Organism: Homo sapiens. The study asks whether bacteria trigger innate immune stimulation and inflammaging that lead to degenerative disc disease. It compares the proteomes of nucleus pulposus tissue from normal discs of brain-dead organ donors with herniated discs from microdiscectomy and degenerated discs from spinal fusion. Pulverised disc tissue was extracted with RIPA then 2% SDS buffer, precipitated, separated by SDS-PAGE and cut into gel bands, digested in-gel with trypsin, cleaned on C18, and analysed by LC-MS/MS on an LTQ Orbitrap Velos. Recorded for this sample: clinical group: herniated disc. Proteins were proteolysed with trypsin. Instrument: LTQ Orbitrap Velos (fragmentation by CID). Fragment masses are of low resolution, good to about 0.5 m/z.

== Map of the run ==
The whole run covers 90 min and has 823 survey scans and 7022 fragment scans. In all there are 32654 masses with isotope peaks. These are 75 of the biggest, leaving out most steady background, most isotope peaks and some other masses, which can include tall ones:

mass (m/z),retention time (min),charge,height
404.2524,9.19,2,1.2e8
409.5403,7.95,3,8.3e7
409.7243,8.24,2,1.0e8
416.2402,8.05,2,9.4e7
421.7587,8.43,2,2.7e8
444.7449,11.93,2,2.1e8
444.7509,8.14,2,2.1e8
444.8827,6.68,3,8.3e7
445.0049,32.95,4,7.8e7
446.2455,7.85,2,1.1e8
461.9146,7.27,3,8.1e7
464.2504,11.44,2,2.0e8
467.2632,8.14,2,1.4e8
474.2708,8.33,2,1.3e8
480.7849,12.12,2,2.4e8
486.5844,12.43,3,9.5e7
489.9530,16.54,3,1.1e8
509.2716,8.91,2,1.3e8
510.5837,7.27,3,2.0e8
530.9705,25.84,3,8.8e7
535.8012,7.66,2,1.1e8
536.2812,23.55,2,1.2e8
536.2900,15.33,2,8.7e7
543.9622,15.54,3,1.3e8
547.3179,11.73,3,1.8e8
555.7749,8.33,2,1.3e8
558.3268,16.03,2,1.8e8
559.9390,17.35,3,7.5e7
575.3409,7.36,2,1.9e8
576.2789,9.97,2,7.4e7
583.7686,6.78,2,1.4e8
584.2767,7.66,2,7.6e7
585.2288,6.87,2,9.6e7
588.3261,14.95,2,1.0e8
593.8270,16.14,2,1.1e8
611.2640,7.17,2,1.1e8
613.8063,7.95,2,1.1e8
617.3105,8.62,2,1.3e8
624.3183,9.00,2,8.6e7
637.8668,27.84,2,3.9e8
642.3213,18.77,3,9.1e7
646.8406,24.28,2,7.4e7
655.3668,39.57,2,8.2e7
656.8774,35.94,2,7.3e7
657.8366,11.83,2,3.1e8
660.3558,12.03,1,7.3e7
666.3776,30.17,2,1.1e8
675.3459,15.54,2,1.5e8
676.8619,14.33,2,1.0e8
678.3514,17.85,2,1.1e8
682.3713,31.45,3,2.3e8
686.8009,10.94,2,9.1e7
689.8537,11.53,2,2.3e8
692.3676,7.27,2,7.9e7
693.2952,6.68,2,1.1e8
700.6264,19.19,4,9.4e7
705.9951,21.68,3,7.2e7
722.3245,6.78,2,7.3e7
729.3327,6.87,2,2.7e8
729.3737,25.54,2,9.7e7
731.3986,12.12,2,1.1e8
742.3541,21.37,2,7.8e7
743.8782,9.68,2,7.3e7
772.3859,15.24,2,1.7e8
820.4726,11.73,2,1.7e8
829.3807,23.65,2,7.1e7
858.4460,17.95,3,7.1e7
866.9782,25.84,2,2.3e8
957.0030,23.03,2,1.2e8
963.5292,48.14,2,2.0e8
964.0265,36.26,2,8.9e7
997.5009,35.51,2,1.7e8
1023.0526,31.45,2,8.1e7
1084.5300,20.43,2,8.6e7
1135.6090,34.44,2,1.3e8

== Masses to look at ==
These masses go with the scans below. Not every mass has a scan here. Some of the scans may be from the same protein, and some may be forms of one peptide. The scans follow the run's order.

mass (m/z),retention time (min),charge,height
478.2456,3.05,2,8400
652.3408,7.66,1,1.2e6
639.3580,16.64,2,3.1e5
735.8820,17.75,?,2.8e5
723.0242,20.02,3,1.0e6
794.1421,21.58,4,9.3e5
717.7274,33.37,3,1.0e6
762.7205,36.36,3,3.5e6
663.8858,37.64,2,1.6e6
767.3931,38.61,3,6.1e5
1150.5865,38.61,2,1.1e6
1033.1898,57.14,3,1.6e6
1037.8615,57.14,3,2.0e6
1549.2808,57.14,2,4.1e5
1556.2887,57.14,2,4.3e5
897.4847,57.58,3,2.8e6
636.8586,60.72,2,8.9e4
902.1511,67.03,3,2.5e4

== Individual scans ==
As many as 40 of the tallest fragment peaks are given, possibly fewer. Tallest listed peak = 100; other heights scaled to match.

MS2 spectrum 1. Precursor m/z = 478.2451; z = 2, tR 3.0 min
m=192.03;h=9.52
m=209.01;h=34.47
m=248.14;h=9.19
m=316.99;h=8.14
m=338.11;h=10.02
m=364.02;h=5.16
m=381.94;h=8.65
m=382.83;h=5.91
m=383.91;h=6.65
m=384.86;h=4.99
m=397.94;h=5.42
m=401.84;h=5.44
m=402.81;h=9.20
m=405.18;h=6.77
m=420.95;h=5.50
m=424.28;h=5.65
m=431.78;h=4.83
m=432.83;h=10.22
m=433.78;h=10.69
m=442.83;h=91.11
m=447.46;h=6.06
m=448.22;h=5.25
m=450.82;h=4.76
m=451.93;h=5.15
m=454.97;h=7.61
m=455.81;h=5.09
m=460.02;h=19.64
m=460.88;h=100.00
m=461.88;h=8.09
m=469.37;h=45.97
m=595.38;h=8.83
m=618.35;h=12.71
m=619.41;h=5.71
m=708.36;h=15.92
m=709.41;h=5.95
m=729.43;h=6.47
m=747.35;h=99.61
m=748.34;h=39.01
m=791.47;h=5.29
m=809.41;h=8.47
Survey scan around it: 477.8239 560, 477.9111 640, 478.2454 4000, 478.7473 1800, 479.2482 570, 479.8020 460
Peaks accounted for:
248.14	y2
618.35	y5
747.35	y6
442.83	y7^2
209.01	b2
338.11	b3
595.38	b5
708.36	b6
809.41	b7
729.43	y6-18
433.78	y7-18^2
192.03	b2-17
791.47	b7-18
424.28	a4
469.37	parent-18^2
619.41	y5+i
709.41	b6+i
748.34	y6+i
Proposed sequence: AHENE[Methyl]ITK (0.90)

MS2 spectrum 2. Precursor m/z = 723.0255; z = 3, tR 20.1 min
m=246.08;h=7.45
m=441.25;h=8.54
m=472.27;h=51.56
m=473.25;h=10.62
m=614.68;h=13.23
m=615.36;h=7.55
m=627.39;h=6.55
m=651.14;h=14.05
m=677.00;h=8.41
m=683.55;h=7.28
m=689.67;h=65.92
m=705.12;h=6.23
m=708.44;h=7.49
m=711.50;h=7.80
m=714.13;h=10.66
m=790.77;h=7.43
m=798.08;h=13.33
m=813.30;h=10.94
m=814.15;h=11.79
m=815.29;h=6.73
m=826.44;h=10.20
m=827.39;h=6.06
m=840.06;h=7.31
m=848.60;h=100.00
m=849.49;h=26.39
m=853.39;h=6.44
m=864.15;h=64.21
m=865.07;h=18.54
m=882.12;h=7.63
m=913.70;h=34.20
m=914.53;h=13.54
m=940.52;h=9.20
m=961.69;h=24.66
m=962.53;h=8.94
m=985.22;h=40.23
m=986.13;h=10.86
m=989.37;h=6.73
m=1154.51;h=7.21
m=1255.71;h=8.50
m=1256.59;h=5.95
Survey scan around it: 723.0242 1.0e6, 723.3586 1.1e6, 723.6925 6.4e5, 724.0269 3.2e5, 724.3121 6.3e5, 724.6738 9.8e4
Peaks accounted for: none made
Proposed sequence: no confident match

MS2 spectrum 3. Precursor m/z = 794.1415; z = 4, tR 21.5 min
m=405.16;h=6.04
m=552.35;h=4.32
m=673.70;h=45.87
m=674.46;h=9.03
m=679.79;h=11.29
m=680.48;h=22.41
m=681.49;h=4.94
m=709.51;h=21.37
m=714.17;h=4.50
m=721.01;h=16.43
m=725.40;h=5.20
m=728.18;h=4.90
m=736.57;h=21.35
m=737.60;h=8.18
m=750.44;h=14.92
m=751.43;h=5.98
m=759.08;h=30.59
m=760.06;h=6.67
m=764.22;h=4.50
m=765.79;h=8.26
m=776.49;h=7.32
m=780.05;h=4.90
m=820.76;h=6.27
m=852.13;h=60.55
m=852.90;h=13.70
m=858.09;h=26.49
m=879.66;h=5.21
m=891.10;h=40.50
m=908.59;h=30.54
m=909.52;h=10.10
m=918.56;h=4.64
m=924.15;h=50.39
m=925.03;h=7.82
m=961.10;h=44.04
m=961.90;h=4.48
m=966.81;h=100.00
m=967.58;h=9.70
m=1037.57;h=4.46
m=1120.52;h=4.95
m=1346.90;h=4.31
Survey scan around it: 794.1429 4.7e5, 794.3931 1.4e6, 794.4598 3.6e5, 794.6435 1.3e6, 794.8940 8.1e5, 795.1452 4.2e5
Peaks accounted for:
750.44	y7
709.51	y13^2
759.08	y14^2
852.13	y16^2
908.59	y17^2
765.79	y21^3
858.09	y23^3
891.10	y24^3
966.81	y26^3
405.16	b3
679.79	b11^2
736.57	b12^2
780.05	b13^2
924.15	y25^3 or y8
751.43	y7+i
Proposed sequence: YIQVVYLHNNNISVVGSSDFC[Propionamide]PPGHNTK (0.35)

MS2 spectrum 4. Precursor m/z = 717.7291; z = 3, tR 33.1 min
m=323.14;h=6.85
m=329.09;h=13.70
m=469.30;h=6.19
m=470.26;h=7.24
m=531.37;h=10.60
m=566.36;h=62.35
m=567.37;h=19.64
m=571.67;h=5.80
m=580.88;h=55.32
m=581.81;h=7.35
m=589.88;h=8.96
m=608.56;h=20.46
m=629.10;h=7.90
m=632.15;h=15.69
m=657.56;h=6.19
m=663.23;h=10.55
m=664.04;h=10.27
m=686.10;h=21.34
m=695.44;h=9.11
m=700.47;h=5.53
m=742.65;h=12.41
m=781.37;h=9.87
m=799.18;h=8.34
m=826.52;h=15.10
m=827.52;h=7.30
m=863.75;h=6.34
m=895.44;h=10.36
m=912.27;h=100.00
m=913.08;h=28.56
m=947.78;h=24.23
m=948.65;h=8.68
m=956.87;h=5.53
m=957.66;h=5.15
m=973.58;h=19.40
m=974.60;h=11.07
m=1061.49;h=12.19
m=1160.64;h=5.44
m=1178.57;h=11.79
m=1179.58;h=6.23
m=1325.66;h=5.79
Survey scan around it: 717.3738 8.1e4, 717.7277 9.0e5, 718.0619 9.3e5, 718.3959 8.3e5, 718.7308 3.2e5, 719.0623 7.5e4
Peaks accounted for:
469.30	y4
566.36	y5
826.52	y7
973.58	y8
629.10	y11^2
657.56	y12^2
686.10	y13^2
742.65	y14^2
799.18	y15^2
863.75	y16^2
912.27	y17^2
608.56	y17^3
947.78	y18^2
632.15	y18^3
329.09	b3
781.37	b7
895.44	b9
1178.57	b12
589.88	b12^2
1325.66	b13
663.23	b13^2
695.44	y6-18
1061.49	b11-18
531.37	b11-18^2
1160.64	b12-18
567.37	y5+i
827.52	y7+i
974.60	y8+i
1179.58	b12+i
Proposed sequence: C[Carbamidomethyl]PAPELLGGPSVFLFPPKPK (0.99)

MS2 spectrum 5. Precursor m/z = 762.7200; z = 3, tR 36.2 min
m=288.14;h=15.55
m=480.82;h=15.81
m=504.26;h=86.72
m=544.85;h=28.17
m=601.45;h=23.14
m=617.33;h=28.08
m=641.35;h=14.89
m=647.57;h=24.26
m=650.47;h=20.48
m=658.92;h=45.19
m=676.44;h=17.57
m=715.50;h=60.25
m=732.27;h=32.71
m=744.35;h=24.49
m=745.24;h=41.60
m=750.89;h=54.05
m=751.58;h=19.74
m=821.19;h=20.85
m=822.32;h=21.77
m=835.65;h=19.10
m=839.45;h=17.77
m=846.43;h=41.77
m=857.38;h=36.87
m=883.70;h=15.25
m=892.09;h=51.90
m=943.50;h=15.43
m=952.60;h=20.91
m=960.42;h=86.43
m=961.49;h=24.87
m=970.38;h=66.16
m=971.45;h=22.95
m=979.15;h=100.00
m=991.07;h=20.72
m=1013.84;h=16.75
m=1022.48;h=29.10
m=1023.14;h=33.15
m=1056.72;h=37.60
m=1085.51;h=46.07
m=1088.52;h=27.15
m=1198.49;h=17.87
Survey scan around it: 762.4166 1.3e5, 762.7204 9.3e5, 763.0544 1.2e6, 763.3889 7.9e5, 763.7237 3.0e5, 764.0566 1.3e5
Peaks accounted for:
288.14	y2
504.26	y4
617.33	y5
732.27	y6
846.43	y7
960.42	y8
480.82	y8^2
1088.52	y9
544.85	y9^2
601.45	y10^2
658.92	y11^2
715.50	y12^2
822.32	y14^2
979.15	y17^2
1022.48	y18^2
744.35	b7
857.38	b8
970.38	b9
1085.51	b10
1198.49	b11
835.65	b15^2
892.09	b16^2
1056.72	b19^2
943.50	y8-17
839.45	b8-18
991.07	b18-18^2
961.49	y8+i
971.45	b9+i
Proposed sequence: EISPDTTLLDLQNNDISELR (0.99)

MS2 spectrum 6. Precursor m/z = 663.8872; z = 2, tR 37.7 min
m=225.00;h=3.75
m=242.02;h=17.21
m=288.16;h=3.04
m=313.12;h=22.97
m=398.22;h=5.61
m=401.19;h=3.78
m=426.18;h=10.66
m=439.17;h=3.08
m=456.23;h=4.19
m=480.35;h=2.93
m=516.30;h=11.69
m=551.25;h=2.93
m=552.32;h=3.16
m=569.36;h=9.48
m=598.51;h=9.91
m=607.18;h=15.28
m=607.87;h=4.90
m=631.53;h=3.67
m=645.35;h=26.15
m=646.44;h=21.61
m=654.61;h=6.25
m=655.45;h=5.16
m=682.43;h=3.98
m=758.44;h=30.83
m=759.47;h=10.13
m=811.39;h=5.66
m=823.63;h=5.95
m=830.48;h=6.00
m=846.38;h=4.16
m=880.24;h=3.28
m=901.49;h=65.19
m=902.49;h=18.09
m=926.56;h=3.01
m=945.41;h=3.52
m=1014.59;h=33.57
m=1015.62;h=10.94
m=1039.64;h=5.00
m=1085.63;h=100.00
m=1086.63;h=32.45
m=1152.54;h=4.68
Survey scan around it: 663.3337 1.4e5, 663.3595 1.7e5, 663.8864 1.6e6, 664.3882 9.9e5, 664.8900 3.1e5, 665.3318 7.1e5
Peaks accounted for:
288.16	y2
401.19	y3
516.30	y4
645.35	y5
758.44	y6
901.49	y7
1014.59	y8
1085.63	y9
607.18	y10^2
242.02	b2
313.12	b3
426.18	b4
569.36	b5
682.43	b6
811.39	b7
926.56	b8
1039.64	b9
1152.54	b10
598.51	y10-18^2
225.00	b2-17
551.25	b5-18
552.32	b5-17
398.22	a4
759.47	y6+i
902.49	y7+i
1015.62	y8+i
1086.63	y9+i
Proposed sequence: IQAIE[Methyl]LEDLLR (0.90)

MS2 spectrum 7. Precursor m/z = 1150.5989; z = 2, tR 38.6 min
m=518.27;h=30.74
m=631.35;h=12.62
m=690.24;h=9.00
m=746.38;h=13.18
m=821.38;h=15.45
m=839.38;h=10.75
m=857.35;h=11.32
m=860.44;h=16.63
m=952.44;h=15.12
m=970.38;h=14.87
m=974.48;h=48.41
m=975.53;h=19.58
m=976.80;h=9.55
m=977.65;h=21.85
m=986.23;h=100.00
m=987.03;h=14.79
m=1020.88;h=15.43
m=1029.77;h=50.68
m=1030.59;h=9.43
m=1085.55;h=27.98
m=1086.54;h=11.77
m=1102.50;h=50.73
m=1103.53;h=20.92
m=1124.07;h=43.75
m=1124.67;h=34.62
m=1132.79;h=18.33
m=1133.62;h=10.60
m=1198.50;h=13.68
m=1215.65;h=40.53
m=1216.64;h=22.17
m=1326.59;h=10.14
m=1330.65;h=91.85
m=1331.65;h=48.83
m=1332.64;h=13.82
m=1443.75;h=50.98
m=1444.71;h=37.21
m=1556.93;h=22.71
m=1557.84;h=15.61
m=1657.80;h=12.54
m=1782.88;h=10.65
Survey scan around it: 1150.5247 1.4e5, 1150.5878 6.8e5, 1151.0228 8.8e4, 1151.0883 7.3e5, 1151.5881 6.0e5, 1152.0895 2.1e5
Compared with scan 5, this peptide measures about 14.05 Da heavier. Recurring here: scan 5's b8, b9, b10 and b11. Moved by the same mass: that scan's y4 to 518.27, y5 to 631.35, y6 to 746.38, y7 to 860.44, y8 to 974.48.
Peaks accounted for:
518.27	y4
631.35	y5
746.38	y6
860.44	y7
974.48	y8
1102.50	y9
1215.65	y10
1330.65	y11
1443.75	y12
1556.93	y13
1657.80	y14
986.23	y17^2
1029.77	y18^2
857.35	b8
970.38	b9
1085.55	b10
1198.50	b11
1326.59	b12
1782.88	b16
839.38	b8-18
952.44	b9-18
975.53	y8+i
1086.54	b10+i
1103.53	y9+i
1216.64	y10+i
1331.65	y11+i
1444.71	y12+i
1557.84	y13+i
Proposed sequence: EISPDTTLLDLQNNDISE[Methyl]LR (0.85)

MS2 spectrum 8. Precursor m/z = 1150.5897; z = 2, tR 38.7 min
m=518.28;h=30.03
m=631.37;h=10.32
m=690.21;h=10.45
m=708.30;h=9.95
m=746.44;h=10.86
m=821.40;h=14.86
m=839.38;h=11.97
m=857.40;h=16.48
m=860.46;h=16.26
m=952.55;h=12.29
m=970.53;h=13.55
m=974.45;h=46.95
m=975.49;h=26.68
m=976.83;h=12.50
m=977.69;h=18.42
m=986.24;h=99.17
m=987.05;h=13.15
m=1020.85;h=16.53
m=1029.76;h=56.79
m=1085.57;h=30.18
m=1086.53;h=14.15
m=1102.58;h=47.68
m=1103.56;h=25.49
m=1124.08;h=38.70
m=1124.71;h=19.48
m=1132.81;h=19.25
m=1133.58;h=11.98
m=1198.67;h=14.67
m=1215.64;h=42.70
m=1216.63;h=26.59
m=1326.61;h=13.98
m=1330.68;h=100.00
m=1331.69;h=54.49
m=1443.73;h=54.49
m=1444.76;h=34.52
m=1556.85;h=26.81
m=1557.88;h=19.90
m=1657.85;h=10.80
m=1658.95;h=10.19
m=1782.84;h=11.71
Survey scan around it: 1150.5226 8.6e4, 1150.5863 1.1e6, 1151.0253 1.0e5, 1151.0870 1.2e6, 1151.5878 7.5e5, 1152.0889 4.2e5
Same precursor as scan 7 and at about the same time. The peaks in common include that scan's y9, y10, y11, y12, y13, y14, y17^2 and y18^2.
Peaks accounted for:
518.28	y4
631.37	y5
746.44	y6
860.46	y7
974.45	y8
1102.58	y9
1215.64	y10
1330.68	y11
1443.73	y12
1556.85	y13
1657.85	y14
986.24	y17^2
1029.76	y18^2
857.40	b8
970.53	b9
1085.57	b10
1198.67	b11
1326.61	b12
1782.84	b16
839.38	b8-18
952.55	b9-18
975.49	y8+i
1086.53	b10+i
1103.56	y9+i
1216.63	y10+i
1331.69	y11+i
1444.76	y12+i
1557.88	y13+i
1658.95	y14+i
Proposed sequence: EISPDTTLLDLQNNDISE[Methyl]LR (0.85)

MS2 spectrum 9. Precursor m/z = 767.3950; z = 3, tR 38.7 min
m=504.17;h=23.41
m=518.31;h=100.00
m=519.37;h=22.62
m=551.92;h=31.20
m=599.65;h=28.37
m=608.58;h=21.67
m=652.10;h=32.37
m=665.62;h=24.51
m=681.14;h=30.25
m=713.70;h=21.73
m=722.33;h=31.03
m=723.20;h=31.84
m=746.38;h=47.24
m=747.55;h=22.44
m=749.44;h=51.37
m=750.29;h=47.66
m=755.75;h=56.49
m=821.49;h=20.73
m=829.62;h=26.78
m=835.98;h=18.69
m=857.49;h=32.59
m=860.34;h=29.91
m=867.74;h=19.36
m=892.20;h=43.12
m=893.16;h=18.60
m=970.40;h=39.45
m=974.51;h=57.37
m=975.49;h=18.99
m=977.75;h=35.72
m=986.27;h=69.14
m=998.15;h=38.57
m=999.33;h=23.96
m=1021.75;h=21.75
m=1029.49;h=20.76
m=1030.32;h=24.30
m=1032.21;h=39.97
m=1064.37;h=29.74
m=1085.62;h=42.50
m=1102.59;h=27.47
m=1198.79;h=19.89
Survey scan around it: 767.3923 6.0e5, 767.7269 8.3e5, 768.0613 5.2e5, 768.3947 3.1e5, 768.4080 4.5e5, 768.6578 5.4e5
The same neutral mass as scan 8, at another charge and at about the same time. The peaks in common include that scan's b11, y4, y6, y7, y8, y9, y17^2 and y18^2.
Peaks accounted for:
518.31	y4
746.38	y6
860.34	y7
974.51	y8
1102.59	y9
551.92	y9^2
608.58	y10^2
722.33	y12^2
829.62	y14^2
986.27	y17^2
1029.49	y18^2
857.49	b8
970.40	b9
1085.62	b10
1198.79	b11
892.20	b16^2
998.15	b18-18^2
519.37	y4+i
747.55	y6+i
975.49	y8+i
Proposed sequence: EISPDTTLLDLQNNDISE[Methyl]LR (0.80)

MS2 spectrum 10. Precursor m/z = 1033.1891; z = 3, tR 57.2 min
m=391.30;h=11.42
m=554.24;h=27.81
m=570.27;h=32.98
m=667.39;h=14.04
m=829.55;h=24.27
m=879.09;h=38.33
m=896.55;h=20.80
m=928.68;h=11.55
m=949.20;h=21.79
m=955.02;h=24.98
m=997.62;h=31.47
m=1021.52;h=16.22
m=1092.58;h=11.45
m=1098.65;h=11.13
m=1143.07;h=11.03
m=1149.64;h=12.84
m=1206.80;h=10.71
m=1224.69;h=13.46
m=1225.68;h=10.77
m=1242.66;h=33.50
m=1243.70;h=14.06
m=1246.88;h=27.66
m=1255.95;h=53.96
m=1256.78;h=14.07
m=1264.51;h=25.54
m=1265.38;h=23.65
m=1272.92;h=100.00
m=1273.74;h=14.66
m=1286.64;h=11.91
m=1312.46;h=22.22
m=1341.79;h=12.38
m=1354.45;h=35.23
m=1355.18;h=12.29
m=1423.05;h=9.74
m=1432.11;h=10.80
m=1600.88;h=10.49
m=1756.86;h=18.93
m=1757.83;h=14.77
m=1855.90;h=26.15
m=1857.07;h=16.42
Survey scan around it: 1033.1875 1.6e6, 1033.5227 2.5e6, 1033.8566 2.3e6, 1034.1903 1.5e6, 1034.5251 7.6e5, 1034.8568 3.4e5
Peaks accounted for:
391.30	y3
554.24	y4
896.55	y7
997.62	y8
1098.65	y9
1242.66	y11
1341.79	y12
570.27	b6
1600.88	b15
829.55	b16^2
1756.86	b17
879.09	b17^2
1855.90	b18
928.68	b18^2
1272.92	b25^2
1354.45	b26^2
1224.69	y11-18
1255.95	y23-18^2
1312.46	y24-18^2
1092.58	b22-18^2
1143.07	b23-18^2
667.39	y5 or b7
1225.68	y11-18+i
1243.70	y11+i
1757.83	b17+i
1857.07	b18+i
Proposed sequence: GC[Carbamidomethyl]PAALPLSNLYETLGVVGSTTTQLYTDR (0.90)

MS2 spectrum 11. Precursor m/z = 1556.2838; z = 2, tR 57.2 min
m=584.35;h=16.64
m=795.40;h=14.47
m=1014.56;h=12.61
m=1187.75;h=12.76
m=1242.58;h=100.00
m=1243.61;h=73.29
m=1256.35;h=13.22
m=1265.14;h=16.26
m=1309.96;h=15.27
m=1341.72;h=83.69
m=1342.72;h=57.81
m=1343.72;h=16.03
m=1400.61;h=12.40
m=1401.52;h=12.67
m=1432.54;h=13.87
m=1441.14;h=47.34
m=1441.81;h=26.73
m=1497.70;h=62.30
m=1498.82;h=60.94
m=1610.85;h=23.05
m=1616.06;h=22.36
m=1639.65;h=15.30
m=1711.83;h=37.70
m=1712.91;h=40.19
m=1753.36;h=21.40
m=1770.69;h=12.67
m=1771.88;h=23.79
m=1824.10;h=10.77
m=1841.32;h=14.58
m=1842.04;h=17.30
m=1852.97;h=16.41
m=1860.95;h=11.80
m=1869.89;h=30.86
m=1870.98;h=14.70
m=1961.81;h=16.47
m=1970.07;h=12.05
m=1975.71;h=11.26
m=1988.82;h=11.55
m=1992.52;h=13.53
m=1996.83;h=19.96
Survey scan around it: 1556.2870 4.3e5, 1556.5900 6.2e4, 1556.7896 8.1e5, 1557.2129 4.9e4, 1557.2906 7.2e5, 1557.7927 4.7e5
Peaks accounted for:
795.40	y6
1242.58	y11
1341.72	y12
1497.70	y14
1610.85	y15
1711.83	y16
1265.14	y23^2
1441.14	y27^2
584.35	b6
1400.61	b13
1770.69	b17
1869.89	b18
1852.97	b18-17
1842.04	a18
1243.61	y11+i
1342.72	y12+i
1401.52	b13+i
1498.82	y14+i
1712.91	y16+i
1870.98	b18+i
Proposed sequence: GC[Propionamide]PAALPLSNLYETLGVVGSTTTQLYTDR (0.35)

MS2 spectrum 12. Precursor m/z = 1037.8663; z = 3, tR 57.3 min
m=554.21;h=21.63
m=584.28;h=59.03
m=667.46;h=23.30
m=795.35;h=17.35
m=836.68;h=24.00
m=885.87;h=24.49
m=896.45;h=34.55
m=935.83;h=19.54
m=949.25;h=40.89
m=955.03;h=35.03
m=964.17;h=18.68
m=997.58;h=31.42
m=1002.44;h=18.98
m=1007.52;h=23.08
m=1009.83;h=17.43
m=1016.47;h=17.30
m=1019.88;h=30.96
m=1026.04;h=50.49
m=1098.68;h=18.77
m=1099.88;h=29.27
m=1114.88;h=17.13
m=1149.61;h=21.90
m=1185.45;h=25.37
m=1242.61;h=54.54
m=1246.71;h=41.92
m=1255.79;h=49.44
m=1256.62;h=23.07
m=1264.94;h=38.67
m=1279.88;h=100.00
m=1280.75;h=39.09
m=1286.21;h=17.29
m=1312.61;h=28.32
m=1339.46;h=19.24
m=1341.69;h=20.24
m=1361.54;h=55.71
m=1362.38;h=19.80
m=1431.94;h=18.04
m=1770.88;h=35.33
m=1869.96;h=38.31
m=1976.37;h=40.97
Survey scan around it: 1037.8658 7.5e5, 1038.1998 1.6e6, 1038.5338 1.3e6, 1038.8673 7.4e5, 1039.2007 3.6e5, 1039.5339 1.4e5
Peaks accounted for:
554.21	y4
667.46	y5
795.35	y6
896.45	y7
997.58	y8
1098.68	y9
1185.45	y10
1242.61	y11
1341.69	y12
1002.44	y18^2
1264.94	y23^2
584.28	b6
836.68	b16^2
1770.88	b17
885.87	b17^2
1869.96	b18
935.83	b18^2
964.17	b19^2
1007.52	b20^2
1279.88	b25^2
1361.54	b26^2
1255.79	y23-18^2
1431.94	y27-18^2
955.03	b19-18^2
1312.61	y24-17^2 or y24-18^2
Proposed sequence: GC[Propionamide]PAALPLSNLYETLGVVGSTTTQLYTDR (0.35)

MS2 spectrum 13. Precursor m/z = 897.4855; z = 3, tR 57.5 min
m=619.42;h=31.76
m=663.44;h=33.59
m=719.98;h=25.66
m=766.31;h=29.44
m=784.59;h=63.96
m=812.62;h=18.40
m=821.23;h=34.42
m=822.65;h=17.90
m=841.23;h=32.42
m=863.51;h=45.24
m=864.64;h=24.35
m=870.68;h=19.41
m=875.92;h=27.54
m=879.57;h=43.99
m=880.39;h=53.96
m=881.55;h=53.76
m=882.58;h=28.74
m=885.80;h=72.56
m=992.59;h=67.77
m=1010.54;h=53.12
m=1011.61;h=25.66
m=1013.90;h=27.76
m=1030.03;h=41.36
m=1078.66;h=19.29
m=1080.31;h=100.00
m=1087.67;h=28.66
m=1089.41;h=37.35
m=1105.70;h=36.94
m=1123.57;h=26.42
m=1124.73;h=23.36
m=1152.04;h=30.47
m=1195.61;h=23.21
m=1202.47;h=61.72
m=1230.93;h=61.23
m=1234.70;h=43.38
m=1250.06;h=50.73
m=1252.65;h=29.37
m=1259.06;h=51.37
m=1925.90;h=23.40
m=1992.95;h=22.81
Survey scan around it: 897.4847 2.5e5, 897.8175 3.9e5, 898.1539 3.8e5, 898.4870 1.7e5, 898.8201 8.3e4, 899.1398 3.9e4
Peaks accounted for:
766.31	y6
1010.54	y8
1123.57	y9
1252.65	y10
1089.41	y18^2
663.44	b12^2
719.98	b13^2
784.59	b14^2
841.23	b15^2
1013.90	b18^2
1152.04	b20^2
1202.47	b21^2
1259.06	b22^2
1011.61	y8+i
1124.73	y9+i
Proposed sequence: VISTITNNIQQIIEIEDTFETLR (0.90)

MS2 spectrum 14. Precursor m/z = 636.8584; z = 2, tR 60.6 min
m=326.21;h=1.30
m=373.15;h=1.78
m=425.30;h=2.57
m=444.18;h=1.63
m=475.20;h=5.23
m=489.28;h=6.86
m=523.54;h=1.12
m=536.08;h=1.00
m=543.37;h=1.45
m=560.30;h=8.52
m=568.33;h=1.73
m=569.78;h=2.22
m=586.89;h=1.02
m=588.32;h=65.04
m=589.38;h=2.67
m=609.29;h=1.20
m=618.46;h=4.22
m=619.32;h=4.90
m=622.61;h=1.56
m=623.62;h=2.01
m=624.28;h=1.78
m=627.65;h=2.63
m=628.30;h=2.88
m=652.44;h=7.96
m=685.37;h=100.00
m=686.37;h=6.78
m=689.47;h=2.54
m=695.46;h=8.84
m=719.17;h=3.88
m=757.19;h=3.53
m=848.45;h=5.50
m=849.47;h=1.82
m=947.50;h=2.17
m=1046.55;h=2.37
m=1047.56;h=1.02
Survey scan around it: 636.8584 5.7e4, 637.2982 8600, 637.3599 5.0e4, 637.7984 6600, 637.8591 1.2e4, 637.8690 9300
Peaks accounted for:
489.28	y4
848.45	y7
947.50	y8
326.21	b3
425.30	b4
849.47	y7+i
Proposed sequence: VIIVQAC[Carbamidomethyl]RGEK (0.40); alternatively ILVSNGTDVNLK (0.25)

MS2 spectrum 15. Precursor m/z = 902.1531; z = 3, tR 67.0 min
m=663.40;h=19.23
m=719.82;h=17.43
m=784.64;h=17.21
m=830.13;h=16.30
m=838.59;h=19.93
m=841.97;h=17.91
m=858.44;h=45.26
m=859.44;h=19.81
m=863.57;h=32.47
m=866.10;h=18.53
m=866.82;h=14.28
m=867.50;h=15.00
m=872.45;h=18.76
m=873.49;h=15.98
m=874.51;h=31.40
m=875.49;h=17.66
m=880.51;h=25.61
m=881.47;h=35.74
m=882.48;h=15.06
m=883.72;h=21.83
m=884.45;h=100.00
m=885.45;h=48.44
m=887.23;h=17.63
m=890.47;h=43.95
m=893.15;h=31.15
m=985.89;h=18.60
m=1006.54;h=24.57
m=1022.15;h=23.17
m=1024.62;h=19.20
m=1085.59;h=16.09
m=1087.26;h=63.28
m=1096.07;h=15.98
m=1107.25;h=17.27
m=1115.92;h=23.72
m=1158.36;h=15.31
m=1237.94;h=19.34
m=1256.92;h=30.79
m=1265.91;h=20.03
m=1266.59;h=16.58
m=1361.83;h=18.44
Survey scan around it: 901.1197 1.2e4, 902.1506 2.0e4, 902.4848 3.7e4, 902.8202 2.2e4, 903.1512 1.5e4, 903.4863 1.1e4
Peaks accounted for:
881.47	y7
1024.62	y8
1266.59	y10
1096.07	y18^2
663.40	b12^2
719.82	b13^2
784.64	b14^2
1265.91	b22^2
1006.54	y8-18
1256.92	b22-18^2
882.48	y7+i
Proposed sequence: VISTITNNIQQIIEIE[Methyl]DTFETLR (0.35)

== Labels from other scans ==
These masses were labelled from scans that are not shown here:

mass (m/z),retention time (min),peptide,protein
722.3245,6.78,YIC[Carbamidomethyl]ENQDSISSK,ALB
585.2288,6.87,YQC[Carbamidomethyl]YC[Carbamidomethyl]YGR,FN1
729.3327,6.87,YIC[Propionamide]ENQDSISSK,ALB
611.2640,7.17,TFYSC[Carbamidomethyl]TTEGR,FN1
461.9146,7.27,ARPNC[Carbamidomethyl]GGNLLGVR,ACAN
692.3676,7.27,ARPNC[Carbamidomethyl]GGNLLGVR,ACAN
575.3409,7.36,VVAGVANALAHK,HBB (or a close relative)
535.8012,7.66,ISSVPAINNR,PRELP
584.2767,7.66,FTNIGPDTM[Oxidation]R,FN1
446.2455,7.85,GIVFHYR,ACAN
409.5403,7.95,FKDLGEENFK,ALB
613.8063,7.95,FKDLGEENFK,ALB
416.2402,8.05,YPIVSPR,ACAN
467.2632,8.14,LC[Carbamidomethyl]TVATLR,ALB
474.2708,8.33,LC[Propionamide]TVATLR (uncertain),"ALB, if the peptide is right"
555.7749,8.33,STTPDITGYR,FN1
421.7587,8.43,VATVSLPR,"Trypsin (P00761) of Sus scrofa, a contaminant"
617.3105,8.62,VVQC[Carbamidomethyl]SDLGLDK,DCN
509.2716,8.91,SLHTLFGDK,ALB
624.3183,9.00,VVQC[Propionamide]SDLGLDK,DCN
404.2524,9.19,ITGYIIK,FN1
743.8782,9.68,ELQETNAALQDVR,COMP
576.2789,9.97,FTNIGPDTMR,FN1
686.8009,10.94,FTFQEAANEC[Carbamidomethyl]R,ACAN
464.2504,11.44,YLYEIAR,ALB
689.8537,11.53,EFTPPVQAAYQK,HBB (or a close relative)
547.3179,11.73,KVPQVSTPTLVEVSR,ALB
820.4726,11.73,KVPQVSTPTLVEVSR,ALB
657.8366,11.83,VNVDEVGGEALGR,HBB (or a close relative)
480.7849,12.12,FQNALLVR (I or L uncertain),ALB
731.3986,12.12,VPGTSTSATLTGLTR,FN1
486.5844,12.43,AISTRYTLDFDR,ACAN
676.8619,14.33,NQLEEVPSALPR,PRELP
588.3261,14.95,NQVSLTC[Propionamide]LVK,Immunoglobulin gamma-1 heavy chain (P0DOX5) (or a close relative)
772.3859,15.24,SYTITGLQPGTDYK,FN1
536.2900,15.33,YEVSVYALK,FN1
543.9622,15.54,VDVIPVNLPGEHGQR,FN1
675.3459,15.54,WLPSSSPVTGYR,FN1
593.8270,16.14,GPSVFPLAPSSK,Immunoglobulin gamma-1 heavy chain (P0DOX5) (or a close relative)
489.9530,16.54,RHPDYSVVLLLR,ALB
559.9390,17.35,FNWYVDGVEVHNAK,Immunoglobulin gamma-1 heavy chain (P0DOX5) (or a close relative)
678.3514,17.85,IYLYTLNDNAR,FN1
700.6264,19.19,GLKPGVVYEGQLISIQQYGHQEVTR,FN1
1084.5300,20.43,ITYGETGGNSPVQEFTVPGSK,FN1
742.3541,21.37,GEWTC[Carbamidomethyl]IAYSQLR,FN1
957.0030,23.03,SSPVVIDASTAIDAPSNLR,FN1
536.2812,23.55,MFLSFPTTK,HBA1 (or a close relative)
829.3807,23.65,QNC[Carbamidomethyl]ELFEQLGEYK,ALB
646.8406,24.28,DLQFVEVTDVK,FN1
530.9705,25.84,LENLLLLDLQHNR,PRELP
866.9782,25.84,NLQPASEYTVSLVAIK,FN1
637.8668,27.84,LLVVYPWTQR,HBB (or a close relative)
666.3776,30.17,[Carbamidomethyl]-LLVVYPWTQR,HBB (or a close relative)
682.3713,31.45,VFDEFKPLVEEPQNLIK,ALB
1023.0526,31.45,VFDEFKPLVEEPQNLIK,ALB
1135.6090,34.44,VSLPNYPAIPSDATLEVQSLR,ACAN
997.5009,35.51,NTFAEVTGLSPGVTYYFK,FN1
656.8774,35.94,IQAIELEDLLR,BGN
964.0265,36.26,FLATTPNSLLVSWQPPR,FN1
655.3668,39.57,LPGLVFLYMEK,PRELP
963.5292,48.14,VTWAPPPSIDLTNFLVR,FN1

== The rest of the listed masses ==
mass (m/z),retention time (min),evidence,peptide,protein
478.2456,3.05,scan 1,AHENE[Methyl]ITK,DCN
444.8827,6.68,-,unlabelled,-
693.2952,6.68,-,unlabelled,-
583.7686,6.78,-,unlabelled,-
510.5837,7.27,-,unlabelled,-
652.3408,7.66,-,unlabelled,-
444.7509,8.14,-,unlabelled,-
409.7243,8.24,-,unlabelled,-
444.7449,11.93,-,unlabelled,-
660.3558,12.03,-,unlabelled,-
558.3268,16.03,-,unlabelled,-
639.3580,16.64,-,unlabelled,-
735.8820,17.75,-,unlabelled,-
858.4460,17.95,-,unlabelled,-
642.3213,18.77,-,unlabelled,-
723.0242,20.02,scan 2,unlabelled,-
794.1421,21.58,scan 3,YIQVVYLHNNNISVVGSSDFC[Propionamide]PPGHNTK (only a guess),"DCN, if the peptide is right"
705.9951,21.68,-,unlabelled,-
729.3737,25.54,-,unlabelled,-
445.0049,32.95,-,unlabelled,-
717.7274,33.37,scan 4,C[Carbamidomethyl]PAPELLGGPSVFLFPPKPK,Immunoglobulin gamma-1 heavy chain (P0DOX5) (or a close relative)
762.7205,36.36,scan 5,EISPDTTLLDLQNNDISELR,BGN
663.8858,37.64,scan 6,IQAIE[Methyl]LEDLLR,BGN
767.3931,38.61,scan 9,EISPDTTLLDLQNNDISE[Methyl]LR (uncertain),"BGN, if the peptide is right"
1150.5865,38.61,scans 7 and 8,EISPDTTLLDLQNNDISE[Methyl]LR,BGN
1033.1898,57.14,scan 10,GC[Carbamidomethyl]PAALPLSNLYETLGVVGSTTTQLYTDR,TGFBI
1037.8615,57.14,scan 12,GC[Propionamide]PAALPLSNLYETLGVVGSTTTQLYTDR (only a guess),"TGFBI, if the peptide is right"
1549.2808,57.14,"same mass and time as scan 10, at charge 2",GC[Carbamidomethyl]PAALPLSNLYETLGVVGSTTTQLYTDR,TGFBI
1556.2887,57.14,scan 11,GC[Propionamide]PAALPLSNLYETLGVVGSTTTQLYTDR (only a guess),"TGFBI, if the peptide is right"
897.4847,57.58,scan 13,VISTITNNIQQIIEIEDTFETLR,TGFBI
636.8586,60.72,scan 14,VIIVQAC[Carbamidomethyl]RGEK (only a guess),-
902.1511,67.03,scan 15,VISTITNNIQQIIEIE[Methyl]DTFETLR (only a guess),"TGFBI, if the peptide is right"

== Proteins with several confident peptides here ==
- Scans 5, 6, 7 and 8: 2 peptides of Biglycan (BGN, P21810). These scans cover residues 87-106 and 241-251 of its 368 residues. Scan 9 may belong here too.
- Scans 10 and 13: 2 peptides of Transforming growth factor-beta-induced protein ig-h3 (TGFBI, Q15582). These scans cover residues 96-124 and 235-257 of its 683 residues. Scans 11, 12 and 15 may belong here too.